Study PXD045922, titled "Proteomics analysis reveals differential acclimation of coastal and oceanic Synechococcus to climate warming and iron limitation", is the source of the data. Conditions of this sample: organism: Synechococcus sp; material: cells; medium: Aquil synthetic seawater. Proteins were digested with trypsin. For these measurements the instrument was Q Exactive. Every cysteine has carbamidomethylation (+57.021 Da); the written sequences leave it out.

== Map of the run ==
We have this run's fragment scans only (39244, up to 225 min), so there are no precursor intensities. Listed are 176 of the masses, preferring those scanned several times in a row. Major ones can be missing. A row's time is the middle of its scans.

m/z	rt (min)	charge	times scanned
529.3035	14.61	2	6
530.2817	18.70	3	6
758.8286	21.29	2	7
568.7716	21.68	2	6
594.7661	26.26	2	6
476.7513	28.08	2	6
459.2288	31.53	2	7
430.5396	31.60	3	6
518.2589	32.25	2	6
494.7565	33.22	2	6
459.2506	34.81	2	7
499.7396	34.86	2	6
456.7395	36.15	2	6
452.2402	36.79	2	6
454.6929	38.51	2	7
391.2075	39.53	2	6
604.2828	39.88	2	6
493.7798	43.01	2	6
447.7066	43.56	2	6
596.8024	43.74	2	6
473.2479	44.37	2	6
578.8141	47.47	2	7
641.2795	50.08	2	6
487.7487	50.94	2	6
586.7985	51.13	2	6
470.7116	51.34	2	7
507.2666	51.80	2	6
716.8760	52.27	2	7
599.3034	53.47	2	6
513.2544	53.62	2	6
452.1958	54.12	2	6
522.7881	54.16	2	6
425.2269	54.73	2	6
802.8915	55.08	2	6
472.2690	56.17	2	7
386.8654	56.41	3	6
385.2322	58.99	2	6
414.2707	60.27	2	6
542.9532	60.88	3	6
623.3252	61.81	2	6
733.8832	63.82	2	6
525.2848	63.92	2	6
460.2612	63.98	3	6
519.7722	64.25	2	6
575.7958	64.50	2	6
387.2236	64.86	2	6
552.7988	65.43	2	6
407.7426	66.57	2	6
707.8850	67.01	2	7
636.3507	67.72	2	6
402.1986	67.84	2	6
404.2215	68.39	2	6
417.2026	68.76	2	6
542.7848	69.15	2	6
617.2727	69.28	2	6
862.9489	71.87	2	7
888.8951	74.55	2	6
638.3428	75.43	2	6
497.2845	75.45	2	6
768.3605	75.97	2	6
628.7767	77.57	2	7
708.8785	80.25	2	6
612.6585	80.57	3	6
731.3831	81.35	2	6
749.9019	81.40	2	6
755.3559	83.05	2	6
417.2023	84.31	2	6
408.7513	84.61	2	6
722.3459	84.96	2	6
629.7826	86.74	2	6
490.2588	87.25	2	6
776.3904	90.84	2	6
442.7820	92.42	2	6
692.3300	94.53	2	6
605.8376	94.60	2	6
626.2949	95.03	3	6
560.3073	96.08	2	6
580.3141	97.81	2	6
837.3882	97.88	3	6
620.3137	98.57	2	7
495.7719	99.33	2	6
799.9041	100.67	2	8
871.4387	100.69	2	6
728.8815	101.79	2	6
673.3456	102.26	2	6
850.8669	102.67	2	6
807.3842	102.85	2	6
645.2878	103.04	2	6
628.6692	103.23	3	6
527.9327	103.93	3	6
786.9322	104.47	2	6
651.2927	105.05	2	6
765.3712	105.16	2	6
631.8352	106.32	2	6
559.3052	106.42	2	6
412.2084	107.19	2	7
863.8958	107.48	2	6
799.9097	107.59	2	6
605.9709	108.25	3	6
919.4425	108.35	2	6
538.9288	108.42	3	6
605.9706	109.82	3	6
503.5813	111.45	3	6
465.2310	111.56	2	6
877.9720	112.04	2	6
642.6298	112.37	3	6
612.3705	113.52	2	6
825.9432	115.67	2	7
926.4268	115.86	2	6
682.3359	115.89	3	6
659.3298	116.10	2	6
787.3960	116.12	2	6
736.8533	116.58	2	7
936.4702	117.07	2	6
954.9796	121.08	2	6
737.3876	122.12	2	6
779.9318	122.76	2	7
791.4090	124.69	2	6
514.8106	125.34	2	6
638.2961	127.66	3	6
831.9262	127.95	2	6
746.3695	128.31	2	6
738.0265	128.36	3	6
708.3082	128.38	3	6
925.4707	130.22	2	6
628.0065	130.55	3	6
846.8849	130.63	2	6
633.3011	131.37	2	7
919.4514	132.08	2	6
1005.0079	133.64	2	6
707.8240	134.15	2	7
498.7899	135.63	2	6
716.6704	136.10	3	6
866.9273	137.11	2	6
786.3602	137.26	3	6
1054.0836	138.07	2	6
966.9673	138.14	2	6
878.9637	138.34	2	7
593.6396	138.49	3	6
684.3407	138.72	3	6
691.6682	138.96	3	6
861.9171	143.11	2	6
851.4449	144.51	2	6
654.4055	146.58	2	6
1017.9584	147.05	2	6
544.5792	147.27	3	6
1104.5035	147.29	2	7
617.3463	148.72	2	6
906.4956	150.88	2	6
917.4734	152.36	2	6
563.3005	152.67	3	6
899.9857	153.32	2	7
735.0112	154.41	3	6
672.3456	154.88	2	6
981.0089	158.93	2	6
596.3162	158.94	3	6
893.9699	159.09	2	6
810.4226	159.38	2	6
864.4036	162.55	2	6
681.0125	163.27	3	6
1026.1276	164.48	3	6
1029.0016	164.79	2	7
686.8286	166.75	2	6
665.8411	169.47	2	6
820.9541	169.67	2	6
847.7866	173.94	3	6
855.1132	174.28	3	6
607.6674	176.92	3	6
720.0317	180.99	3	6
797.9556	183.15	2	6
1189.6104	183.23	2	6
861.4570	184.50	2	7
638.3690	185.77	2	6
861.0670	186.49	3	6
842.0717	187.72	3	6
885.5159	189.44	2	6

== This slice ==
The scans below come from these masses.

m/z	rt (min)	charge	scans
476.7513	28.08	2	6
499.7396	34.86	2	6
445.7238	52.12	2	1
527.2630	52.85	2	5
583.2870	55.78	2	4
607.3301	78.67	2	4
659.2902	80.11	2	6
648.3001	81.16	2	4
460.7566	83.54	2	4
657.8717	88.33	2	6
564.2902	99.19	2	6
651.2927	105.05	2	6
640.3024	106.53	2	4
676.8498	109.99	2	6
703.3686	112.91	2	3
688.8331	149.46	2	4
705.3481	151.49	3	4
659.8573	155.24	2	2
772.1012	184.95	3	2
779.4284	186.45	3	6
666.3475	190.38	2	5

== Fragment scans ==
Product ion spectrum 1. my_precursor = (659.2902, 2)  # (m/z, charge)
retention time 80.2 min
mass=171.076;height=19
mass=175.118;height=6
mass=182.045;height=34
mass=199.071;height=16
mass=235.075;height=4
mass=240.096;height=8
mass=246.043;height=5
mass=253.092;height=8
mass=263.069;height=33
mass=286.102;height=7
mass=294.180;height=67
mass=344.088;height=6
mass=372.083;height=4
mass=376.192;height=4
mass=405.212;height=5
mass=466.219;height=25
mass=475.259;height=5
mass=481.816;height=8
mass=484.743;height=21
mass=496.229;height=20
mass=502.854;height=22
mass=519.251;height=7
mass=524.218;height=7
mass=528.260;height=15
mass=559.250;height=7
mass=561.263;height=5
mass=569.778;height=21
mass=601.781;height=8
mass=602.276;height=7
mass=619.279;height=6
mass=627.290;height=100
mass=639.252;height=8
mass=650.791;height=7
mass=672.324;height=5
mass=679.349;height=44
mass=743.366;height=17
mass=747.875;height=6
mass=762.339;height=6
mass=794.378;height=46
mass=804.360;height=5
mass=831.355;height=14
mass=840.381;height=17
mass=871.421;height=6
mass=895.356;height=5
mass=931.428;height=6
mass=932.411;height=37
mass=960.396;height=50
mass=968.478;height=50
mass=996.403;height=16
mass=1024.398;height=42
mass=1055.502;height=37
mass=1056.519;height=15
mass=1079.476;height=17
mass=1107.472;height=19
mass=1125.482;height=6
Best hit: DM[Oxidation]SPQALNEFK plus a sodium ion in place of a proton (+21.982 Da), site not determined, 90%
Peak identities: 294.180 [y2]; 559.250 [y4]; 672.324 [y5]; 743.366 [y6]; 871.421 [y7]; 968.478 [y8]; 484.743 [y8++]; 1055.502 [y9]; 528.260 [y9++]; 601.781 [y10++]; 263.069 [b2]; 1024.398 [b9]; 519.251 [y9-H2O++]; 569.778 [y10-CH4SO++]; 199.071 [b2-CH4SO]; 286.102 [b3-CH4SO]; 960.396 [b9-CH4SO]; 1107.472 [b10-CH4SO]; 235.075 [a2]; 996.403 [a9]; 627.290 [precursor-CH4SO++]

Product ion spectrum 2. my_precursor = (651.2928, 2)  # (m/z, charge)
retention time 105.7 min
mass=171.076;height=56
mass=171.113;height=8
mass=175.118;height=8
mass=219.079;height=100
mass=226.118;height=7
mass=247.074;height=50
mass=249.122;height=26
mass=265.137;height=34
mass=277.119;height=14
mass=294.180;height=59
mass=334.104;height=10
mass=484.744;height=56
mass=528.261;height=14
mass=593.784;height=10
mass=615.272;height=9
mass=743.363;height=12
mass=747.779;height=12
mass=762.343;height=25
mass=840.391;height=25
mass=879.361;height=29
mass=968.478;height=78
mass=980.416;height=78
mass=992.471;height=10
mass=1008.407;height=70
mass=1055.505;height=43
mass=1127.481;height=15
Compared with scan 1, this peptide measures about 15.99 Da lighter. Recurring here: scan 1's y2, y6, y8, y8++, y9 and y9++. Shifted by that mass, divided by the ion's charge: that scan's b2 to 247.074, b9 to 1008.407, y10++ to 593.784.
Best hit: DMSPQALNEFK with a sodium ion in place of a proton (+21.982 Da) (unlocalised), 90%
Peak identities: 294.180 [y2]; 743.363 [y6]; 968.478 [y8]; 484.744 [y8++]; 1055.505 [y9]; 528.261 [y9++]; 593.784 [y10++]; 247.074 [b2]; 334.104 [b3]; 1008.407 [b9]; 219.079 [a2]; 980.416 [a9]; 226.118 [int. PQ]

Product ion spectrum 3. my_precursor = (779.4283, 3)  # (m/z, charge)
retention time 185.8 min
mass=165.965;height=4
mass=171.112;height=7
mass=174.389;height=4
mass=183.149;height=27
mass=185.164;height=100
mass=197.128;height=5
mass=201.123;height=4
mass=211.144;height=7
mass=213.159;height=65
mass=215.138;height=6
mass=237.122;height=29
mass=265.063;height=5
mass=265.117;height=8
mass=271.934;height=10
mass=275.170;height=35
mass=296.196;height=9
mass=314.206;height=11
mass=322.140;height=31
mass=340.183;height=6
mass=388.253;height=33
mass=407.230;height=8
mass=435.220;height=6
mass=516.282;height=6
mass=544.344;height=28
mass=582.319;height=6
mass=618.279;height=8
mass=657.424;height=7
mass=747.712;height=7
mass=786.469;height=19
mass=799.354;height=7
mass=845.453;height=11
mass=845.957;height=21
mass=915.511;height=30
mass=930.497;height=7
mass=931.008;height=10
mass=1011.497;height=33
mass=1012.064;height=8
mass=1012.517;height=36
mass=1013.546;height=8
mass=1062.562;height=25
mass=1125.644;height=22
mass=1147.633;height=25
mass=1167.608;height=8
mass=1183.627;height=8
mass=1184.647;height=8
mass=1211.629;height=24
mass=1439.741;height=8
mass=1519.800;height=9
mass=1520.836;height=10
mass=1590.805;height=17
Best hit: LVTYGIVAGDVTPIEEIGVIGAK with a sodium ion in place of a proton (+21.982 Da); the site is not settled, 90%
Peak identities: 275.170 [y3]; 388.253 [y4]; 544.344 [y6]; 657.424 [y7]; 786.469 [y8]; 915.511 [y9]; 1125.644 [y11]; 1519.800 [y15]; 845.453 [y17++]; 930.497 [y19++]; 1062.562 [y21++]; 213.159 [b2]; 314.206 [b3]; 1011.497 [b10]; 1211.629 [b12]; 201.123 [y2-NH3]; 296.196 [b3-H2O]; 516.282 [b5-H2O]; 185.164 [a2]; 1183.627 [a12]; 171.112 [int. GI]; 183.149 [int. PI-CO]; 211.144 [int. PI]; 237.122 [int. TY-CO]; 265.117 [int. TY]; 322.140 [int. TYG]; 340.183 [int. PIE]; 435.220 [int. TYGI]; 845.957 [y17++ isotope]

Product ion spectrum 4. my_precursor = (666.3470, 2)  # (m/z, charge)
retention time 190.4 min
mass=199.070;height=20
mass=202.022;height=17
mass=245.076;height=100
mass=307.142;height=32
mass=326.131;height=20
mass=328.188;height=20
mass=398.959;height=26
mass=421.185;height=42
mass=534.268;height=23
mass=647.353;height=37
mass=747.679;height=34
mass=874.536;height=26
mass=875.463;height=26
Best hit: EDVLDILLNCK, 99%
Peak identities: 307.142 [y2]; 421.185 [y3]; 534.268 [y4]; 647.353 [y5]; 875.463 [y7]; 245.076 [b2]; 326.131 [b3-H2O]; 328.188 [int. DVL]

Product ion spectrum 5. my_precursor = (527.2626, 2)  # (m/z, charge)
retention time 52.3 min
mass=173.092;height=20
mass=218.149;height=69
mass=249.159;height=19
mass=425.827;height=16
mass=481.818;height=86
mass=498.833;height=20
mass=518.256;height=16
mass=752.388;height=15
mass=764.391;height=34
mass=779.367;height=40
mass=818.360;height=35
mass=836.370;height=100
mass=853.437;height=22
Best hit: EATGLGLGDAK and a sodium ion in place of a proton (+21.982 Da), position not fixed by the fragments, 40%
Peak identities: 218.149 [y2]; 752.388 [y8]; 853.437 [y9]; 836.370 [b9]; 818.360 [b9-H2O]; 173.092 [a2]; 518.256 [precursor-H2O++]

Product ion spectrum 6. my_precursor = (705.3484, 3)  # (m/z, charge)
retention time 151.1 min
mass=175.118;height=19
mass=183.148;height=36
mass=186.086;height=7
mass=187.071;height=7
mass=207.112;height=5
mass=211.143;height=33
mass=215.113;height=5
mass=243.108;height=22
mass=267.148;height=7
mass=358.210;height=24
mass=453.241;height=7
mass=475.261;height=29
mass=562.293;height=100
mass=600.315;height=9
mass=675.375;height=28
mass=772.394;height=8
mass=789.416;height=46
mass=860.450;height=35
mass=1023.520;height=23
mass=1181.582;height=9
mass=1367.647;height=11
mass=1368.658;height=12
Best hit: GGQPLFFGEGTYANLSQTAR, 99%
Peak identities: 175.118 [y1]; 475.261 [y4]; 562.293 [y5]; 675.375 [y6]; 789.416 [y7]; 860.450 [y8]; 1023.520 [y9]; 1181.582 [y11]; 1367.647 [y13]; 243.108 [b3]; 453.241 [b5]; 600.315 [b6]; 772.394 [y7-NH3]; 215.113 [a3]; 183.148 [int. PL-CO]; 186.086 [int. GQ]; 187.071 [int. GE]; 211.143 [int. PL]; 358.210 [int. PLF]; 1368.658 [y13 isotope]

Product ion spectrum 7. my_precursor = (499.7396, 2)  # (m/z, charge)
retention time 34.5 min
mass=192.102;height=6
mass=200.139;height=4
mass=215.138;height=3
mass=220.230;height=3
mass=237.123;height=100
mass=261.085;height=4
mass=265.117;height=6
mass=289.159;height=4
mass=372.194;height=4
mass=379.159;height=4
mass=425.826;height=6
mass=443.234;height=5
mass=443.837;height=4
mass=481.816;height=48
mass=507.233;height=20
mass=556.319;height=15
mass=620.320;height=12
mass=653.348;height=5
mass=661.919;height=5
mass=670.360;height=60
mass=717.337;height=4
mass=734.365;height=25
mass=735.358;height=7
Best hit: TYNLAM[Oxidation]NR, 99%
Peak identities: 289.159 [y2]; 507.233 [y4]; 620.320 [y5]; 734.365 [y6]; 265.117 [b2]; 379.159 [b3]; 443.234 [y4-CH4SO]; 556.319 [y5-CH4SO]; 670.360 [y6-CH4SO]; 717.337 [y6-NH3]; 237.123 [a2]

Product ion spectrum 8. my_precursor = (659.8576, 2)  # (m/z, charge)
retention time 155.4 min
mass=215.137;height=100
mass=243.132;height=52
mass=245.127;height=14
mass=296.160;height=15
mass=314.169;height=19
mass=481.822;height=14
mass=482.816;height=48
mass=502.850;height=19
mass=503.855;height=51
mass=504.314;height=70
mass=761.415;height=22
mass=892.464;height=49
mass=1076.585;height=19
Best hit: ELALMEQPFIK, 99%
Peak identities: 504.314 [y4]; 761.415 [y6]; 1076.585 [y9]; 243.132 [b2]; 314.169 [b3]; 296.160 [b3-H2O]; 215.137 [a2]; 245.127 [int. PF]

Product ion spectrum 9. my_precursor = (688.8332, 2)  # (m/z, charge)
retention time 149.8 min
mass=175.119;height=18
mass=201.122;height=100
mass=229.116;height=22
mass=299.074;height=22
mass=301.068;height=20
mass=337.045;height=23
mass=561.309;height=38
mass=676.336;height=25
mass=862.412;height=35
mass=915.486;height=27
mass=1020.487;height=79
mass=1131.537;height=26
Best hit: DLQGTWDWTVR, 99%
Peak identities: 175.119 [y1]; 561.309 [y4]; 676.336 [y5]; 862.412 [y6]; 1020.487 [y8]; 229.116 [b2]; 201.122 [a2]

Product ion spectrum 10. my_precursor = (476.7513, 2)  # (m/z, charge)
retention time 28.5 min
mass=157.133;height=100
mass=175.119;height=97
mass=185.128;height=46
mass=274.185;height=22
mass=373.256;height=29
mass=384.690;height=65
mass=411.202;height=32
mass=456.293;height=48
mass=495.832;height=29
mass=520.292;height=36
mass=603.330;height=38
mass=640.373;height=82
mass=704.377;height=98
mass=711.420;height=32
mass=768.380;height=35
Best hit: LATM[Oxidation]M[Oxidation]VVR, 99%
Peak identities: 175.119 [y1]; 274.185 [y2]; 373.256 [y3]; 520.292 [y4]; 768.380 [y6]; 384.690 [y6++]; 185.128 [b2]; 456.293 [y4-CH4SO]; 603.330 [y5-CH4SO]; 704.377 [y6-CH4SO]; 411.202 [y7-H2O++]; 157.133 [a2]

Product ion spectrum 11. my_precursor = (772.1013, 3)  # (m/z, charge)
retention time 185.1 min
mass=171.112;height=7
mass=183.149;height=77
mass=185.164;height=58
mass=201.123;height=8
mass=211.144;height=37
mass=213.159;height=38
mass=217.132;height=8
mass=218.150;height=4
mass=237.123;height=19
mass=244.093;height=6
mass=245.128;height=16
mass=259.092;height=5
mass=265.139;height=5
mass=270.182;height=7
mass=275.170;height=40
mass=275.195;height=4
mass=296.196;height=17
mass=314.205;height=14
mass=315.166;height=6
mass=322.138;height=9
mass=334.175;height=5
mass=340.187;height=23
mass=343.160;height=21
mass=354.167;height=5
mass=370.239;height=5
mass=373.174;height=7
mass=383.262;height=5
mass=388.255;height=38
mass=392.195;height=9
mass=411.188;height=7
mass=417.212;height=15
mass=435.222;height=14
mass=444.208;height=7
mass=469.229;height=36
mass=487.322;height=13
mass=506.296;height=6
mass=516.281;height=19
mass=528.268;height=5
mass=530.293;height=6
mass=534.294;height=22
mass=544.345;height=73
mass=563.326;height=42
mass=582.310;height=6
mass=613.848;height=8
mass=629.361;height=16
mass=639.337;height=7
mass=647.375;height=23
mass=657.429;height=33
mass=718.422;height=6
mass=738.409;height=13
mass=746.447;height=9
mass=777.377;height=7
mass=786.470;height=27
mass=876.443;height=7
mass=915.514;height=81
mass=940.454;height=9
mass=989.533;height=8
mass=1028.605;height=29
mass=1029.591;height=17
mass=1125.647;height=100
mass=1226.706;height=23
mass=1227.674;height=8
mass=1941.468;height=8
Against scan 3, the neutral mass is about 21.98 Da lighter. Shared peaks include that scan's b3, y3, y4, y6, y7, y8, y9 and y11. Shifted by that mass: that scan's b10 to 989.533.
Best hit: LVTYGIVAGDVTPIEEIGVIGAK, 99%
Peak identities: 218.150 [y2]; 275.170 [y3]; 388.255 [y4]; 487.322 [y5]; 544.345 [y6]; 657.429 [y7]; 786.470 [y8]; 915.514 [y9]; 1028.605 [y10]; 1125.647 [y11]; 563.326 [y11++]; 1226.706 [y12]; 613.848 [y12++]; 213.159 [b2]; 314.205 [b3]; 534.294 [b5]; 647.375 [b6]; 746.447 [b7]; 989.533 [b10]; 201.123 [y2-NH3]; 506.296 [y10-NH3++]; 296.196 [b3-H2O]; 516.281 [b5-H2O]; 629.361 [b6-H2O]; 185.164 [a2]; 171.112 [int. GI]; 183.149 [int. PI-CO]; 211.144 [int. PI]; 244.093 [int. AGD]; 259.092 [int. EE]; 270.182 [int. GIV]; 322.138 [int. TYG]; 334.175 [int. YGI]; 340.187 [int. PIE]; 343.160 [int. VAGD]; 373.174 [int. GDVT]; 383.262 [int. IGVI]; 435.222 [int. TYGI]; 469.229 [int. PIEE]; 582.310 [int. PIEEI]; 639.337 [int. PIEEIG]

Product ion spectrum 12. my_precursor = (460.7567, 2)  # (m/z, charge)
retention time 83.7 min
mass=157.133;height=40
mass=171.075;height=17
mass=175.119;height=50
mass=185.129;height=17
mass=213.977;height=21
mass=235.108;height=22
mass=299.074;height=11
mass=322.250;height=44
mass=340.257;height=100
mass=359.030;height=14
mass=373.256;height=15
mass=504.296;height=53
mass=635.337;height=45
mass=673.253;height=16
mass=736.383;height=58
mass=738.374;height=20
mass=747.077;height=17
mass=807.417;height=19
Against scan 10, the neutral mass is about 31.99 Da lighter. Shared peaks include that scan's b2, y1 and y3. Shifted by that mass: scan 10's y6 to 736.383.
Best hit: LATMMVVR, 99%
Peak identities: 175.119 [y1]; 373.256 [y3]; 504.296 [y4]; 635.337 [y5]; 736.383 [y6]; 807.417 [y7]; 185.129 [b2]; 157.133 [a2]

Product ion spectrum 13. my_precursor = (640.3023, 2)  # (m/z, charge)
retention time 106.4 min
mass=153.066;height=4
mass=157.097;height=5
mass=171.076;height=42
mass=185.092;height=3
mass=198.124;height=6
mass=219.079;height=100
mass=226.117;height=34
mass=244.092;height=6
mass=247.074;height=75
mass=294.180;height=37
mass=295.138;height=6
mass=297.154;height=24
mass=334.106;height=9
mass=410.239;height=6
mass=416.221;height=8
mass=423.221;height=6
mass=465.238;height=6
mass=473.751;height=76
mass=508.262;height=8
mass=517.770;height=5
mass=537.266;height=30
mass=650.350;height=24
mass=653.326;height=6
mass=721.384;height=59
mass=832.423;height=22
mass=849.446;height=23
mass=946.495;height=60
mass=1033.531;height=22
Against scan 2, the neutral mass is about 21.98 Da lighter. The peaks in common include that scan's b2, b3 and y2. Shifted by that mass, divided by the ion's charge: that scan's y6 to 721.384, y8 to 946.495, y8++ to 473.751, y9 to 1033.531.
Best hit: DMSPQALNEFK, 99%
Peak identities: 294.180 [y2]; 423.221 [y3]; 537.266 [y4]; 650.350 [y5]; 721.384 [y6]; 849.446 [y7]; 946.495 [y8]; 473.751 [y8++]; 1033.531 [y9]; 247.074 [b2]; 334.106 [b3]; 832.423 [y7-NH3]; 416.221 [y7-H2O++]; 465.238 [y8-NH3++]; 508.262 [y9-H2O++]; 219.079 [a2]; 157.097 [int. SP-CO]; 185.092 [int. SP]; 198.124 [int. PQ-CO]; 226.117 [int. PQ]; 244.092 [int. NE]; 297.154 [int. PQA]; 410.239 [int. PQAL]; 653.326 [int. PQALNE]

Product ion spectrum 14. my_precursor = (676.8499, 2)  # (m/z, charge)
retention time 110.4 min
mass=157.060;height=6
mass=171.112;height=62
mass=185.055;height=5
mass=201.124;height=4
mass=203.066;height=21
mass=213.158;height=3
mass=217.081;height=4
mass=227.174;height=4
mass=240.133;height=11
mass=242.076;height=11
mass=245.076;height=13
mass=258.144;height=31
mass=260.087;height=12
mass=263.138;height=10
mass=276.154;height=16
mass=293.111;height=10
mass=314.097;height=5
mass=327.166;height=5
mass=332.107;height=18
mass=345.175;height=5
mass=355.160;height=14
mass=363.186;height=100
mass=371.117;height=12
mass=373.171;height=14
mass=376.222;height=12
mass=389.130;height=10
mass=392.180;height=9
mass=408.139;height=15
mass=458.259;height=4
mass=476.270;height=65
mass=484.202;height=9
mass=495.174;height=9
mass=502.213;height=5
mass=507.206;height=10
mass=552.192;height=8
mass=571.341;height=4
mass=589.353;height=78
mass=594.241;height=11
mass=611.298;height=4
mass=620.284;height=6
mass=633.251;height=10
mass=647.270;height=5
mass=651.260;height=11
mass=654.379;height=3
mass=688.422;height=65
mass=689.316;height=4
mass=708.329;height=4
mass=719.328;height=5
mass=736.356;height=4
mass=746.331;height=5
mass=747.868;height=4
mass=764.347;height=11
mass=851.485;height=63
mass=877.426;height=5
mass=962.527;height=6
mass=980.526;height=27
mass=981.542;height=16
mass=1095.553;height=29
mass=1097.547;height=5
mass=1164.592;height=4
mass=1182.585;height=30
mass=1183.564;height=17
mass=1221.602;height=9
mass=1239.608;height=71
Best hit: LGSDEYVLLSEK, 99%
Peak identities: 276.154 [y2]; 363.186 [y3]; 476.270 [y4]; 589.353 [y5]; 688.422 [y6]; 851.485 [y7]; 980.526 [y8]; 1095.553 [y9]; 1182.585 [y10]; 1239.608 [y11]; 171.112 [b2]; 258.144 [b3]; 373.171 [b4]; 502.213 [b5]; 764.347 [b7]; 877.426 [b8]; 345.175 [y3-H2O]; 458.259 [y4-H2O]; 571.341 [y5-H2O]; 1221.602 [y11-H2O]; 611.298 [y11-H2O++]; 240.133 [b3-H2O]; 355.160 [b4-H2O]; 484.202 [b5-H2O]; 647.270 [b6-H2O]; 746.331 [b7-H2O]; 185.055 [int. SD-H2O]; 201.124 [int. LS]; 203.066 [int. SD]; 213.158 [int. VL]; 217.081 [int. SE]; 227.174 [int. LL]; 242.076 [int. GSD-H2O]; 245.076 [int. DE]; 260.087 [int. GSD]; 263.138 [int. YV]; 293.111 [int. EY]; 314.097 [int. SDE-H2O]; 332.107 [int. SDE]; 376.222 [int. YVL]; 389.130 [int. GSDE]; 392.180 [int. EYV]; 408.139 [int. DEY]; 495.174 [int. SDEY]; 507.206 [int. DEYV]

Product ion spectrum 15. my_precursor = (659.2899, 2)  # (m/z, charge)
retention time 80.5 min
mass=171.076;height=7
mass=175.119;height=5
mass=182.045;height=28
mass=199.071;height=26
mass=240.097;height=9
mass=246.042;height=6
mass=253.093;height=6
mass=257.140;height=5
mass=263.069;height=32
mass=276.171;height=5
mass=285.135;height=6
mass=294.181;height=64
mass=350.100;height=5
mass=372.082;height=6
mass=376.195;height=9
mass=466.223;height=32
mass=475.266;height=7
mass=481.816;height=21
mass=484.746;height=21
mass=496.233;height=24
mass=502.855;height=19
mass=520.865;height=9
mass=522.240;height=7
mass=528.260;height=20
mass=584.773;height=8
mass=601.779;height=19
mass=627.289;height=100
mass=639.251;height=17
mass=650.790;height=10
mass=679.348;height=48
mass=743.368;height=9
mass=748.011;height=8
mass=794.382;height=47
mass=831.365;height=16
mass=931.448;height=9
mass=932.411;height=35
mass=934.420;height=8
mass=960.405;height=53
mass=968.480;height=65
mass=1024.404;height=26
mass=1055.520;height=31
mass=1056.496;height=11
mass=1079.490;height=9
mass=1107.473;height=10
Same precursor as scan 1 and at about the same time. The peaks in common include that scan's b9, y2, y6, y8, y8++, y9, y9++ and y10++.
Best hit: DM[Oxidation]SPQALNEFK, carrying a sodium ion in place of a proton (+21.982 Da) at an undetermined site, 90%
Peak identities: 294.181 [y2]; 743.368 [y6]; 968.480 [y8]; 484.746 [y8++]; 1055.520 [y9]; 528.260 [y9++]; 601.779 [y10++]; 263.069 [b2]; 350.100 [b3]; 1024.404 [b9]; 276.171 [y2-H2O]; 199.071 [b2-CH4SO]; 960.405 [b9-CH4SO]; 1107.473 [b10-CH4SO]; 627.289 [precursor-CH4SO++]

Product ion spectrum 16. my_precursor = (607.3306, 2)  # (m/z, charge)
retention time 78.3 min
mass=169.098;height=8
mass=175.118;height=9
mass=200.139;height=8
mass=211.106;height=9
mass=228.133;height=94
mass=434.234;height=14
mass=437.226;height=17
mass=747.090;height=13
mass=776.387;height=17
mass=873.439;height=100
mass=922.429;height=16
Best hit: INIPAGVDTGTR, 90%
Peak identities: 175.118 [y1]; 434.234 [y4]; 776.387 [y8]; 873.439 [y9]; 437.226 [y9++]; 228.133 [b2]; 211.106 [b2-NH3]; 200.139 [a2]; 169.098 [int. PA]

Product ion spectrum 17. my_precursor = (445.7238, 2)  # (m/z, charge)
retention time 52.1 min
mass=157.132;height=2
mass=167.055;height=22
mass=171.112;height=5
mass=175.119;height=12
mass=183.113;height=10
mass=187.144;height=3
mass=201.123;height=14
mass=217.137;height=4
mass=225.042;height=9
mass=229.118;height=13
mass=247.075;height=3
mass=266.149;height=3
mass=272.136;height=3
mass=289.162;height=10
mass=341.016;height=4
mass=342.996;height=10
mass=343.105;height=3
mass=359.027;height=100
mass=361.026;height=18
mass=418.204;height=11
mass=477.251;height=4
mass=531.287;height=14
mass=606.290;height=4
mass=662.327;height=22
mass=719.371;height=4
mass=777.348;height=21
Best hit: LDMIENR, 99%
Peak identities: 175.119 [y1]; 289.162 [y2]; 418.204 [y3]; 531.287 [y4]; 266.149 [y4++]; 662.327 [y5]; 777.348 [y6]; 229.118 [b2]; 272.136 [y2-NH3]; 201.123 [a2]

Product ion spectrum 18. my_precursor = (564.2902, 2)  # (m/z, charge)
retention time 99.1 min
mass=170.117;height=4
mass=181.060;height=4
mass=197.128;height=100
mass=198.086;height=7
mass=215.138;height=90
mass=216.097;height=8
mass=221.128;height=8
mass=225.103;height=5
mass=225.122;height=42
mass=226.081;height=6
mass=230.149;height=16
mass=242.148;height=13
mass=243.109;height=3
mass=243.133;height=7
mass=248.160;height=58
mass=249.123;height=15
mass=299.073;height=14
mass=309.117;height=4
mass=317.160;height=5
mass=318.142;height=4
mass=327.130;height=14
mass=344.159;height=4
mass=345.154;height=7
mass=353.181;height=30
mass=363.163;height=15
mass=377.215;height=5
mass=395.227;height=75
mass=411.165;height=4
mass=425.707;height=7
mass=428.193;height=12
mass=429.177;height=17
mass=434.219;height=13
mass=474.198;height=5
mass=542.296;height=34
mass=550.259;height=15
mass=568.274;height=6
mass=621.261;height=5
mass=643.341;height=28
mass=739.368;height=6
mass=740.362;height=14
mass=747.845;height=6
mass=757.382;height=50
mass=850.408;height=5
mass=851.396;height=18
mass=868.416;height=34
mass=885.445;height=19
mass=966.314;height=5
Best hit: ELQNTFFTK, 99%
Peak identities: 248.160 [y2]; 395.227 [y3]; 542.296 [y4]; 643.341 [y5]; 757.382 [y6]; 885.445 [y7]; 243.133 [b2]; 230.149 [y2-H2O]; 377.215 [y3-H2O]; 739.368 [y6-H2O]; 740.362 [y6-NH3]; 868.416 [y7-NH3]; 434.219 [y7-H2O++]; 225.122 [b2-H2O]; 353.181 [b3-H2O]; 568.274 [b5-H2O]; 215.138 [a2]; 198.086 [int. NT-H2O]; 216.097 [int. NT]; 221.128 [int. TF-CO]; 242.148 [int. LQ]; 243.109 [int. QN]; 249.123 [int. TF]; 345.154 [int. NTF-H2O]; 363.163 [int. NTF]

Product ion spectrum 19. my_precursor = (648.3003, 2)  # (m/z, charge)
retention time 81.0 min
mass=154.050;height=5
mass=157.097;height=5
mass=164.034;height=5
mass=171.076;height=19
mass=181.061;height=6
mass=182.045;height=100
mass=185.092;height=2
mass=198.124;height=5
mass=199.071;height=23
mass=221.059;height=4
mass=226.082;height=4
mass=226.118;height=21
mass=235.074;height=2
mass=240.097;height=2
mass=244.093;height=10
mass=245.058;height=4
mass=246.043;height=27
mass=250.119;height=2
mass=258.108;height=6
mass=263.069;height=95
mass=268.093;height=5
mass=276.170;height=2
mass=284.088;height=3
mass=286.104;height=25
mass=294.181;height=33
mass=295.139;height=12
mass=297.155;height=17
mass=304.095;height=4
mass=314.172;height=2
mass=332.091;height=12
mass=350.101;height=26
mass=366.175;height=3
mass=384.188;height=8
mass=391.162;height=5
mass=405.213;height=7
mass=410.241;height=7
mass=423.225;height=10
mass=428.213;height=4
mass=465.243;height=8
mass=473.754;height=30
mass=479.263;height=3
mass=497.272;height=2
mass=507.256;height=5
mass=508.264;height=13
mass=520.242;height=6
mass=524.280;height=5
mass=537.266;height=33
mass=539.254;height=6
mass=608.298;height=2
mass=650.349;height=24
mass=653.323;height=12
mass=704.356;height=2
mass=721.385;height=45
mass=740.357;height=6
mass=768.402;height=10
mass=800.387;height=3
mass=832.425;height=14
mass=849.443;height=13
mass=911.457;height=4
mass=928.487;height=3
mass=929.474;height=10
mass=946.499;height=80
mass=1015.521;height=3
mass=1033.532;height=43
Relative to scan 13, this peptide measures about 16.00 Da heavier. Shared peaks include that scan's y3, y4, y5, y6, y7, y8, y8++ and y9. Moved by the same mass: scan 13's b2 to 263.069, b3 to 350.101.
Best hit: DM[Oxidation]SPQALNEFK, 99%
Peak identities: 294.181 [y2]; 423.225 [y3]; 537.266 [y4]; 650.349 [y5]; 721.385 [y6]; 849.443 [y7]; 946.499 [y8]; 473.754 [y8++]; 1033.532 [y9]; 263.069 [b2]; 350.101 [b3]; 276.170 [y2-H2O]; 405.213 [y3-H2O]; 520.242 [y4-NH3]; 704.356 [y6-NH3]; 832.425 [y7-NH3]; 928.487 [y8-H2O]; 929.474 [y8-NH3]; 465.243 [y8-NH3++]; 1015.521 [y9-H2O]; 508.264 [y9-H2O++]; 199.071 [b2-CH4SO]; 245.058 [b2-H2O]; 286.104 [b3-CH4SO]; 332.091 [b3-H2O]; 235.074 [a2]; 157.097 [int. SP-CO]; 185.092 [int. SP]; 198.124 [int. PQ-CO]; 226.082 [int. NE-H2O]; 226.118 [int. PQ]; 244.093 [int. NE]; 297.155 [int. PQA]; 384.188 [int. SPQA]; 391.162 [int. NEF]; 410.241 [int. PQAL]; 428.213 [int. ALNE]; 524.280 [int. PQALN]; 653.323 [int. PQALNE]

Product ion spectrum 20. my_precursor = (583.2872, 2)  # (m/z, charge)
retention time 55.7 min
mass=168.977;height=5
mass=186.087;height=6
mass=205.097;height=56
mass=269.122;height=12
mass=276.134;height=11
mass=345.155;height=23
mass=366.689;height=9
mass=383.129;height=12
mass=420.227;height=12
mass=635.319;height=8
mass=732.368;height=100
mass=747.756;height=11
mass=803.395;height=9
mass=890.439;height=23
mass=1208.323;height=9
Best hit: FGASAPGGTCLK, 99%
Peak identities: 420.227 [y3]; 635.319 [y6]; 732.368 [y7]; 366.689 [y7++]; 890.439 [y9]; 205.097 [b2]; 276.134 [b3]; 345.155 [b4-H2O]

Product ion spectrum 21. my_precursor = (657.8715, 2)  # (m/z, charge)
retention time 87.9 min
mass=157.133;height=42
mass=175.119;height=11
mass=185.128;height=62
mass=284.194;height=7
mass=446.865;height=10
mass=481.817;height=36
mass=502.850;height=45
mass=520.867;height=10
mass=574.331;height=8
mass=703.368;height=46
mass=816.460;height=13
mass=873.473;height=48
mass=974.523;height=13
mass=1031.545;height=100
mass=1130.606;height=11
Best hit: ALVGTGLETQVAR, 99%
Peak identities: 175.119 [y1]; 574.331 [y5]; 703.368 [y6]; 816.460 [y7]; 873.473 [y8]; 974.523 [y9]; 1031.545 [y10]; 1130.606 [y11]; 185.128 [b2]; 284.194 [b3]; 157.133 [a2]

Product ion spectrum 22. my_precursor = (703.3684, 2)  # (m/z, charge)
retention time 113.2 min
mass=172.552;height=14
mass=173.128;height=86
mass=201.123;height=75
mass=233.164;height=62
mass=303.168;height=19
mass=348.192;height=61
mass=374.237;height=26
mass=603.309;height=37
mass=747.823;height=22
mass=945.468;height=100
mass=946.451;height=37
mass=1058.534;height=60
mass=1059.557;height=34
Best hit: SLFLDQVNDGAVK, 90%
Peak identities: 374.237 [y4]; 603.309 [y6]; 945.468 [y9]; 1058.534 [y10]; 201.123 [b2]; 348.192 [b3]; 173.128 [a2]

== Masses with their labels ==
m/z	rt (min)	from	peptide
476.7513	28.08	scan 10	LATM[Oxidation]M[Oxidation]VVR
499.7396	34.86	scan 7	TYNLAM[Oxidation]NR
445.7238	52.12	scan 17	LDMIENR
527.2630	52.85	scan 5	EATGLGLGDAK plus a sodium ion in place of a proton (+21.982 Da), site not determined (only a guess)
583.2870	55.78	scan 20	FGASAPGGTCLK
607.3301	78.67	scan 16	INIPAGVDTGTR
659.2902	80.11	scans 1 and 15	DM[Oxidation]SPQALNEFK with a sodium ion in place of a proton (+21.982 Da) (unlocalised)
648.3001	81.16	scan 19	DM[Oxidation]SPQALNEFK
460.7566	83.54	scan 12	LATMMVVR
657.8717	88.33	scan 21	ALVGTGLETQVAR
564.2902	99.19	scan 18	ELQNTFFTK
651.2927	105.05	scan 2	DMSPQALNEFK with a sodium ion in place of a proton (+21.982 Da); the site is not settled
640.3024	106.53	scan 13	DMSPQALNEFK
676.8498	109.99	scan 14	LGSDEYVLLSEK
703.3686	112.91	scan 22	SLFLDQVNDGAVK
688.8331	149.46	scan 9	DLQGTWDWTVR
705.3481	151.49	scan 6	GGQPLFFGEGTYANLSQTAR
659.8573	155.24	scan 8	ELALMEQPFIK
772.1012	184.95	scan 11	LVTYGIVAGDVTPIEEIGVIGAK
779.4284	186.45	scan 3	LVTYGIVAGDVTPIEEIGVIGAK with a sodium ion in place of a proton (+21.982 Da); the site is not settled
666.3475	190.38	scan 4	EDVLDILLNCK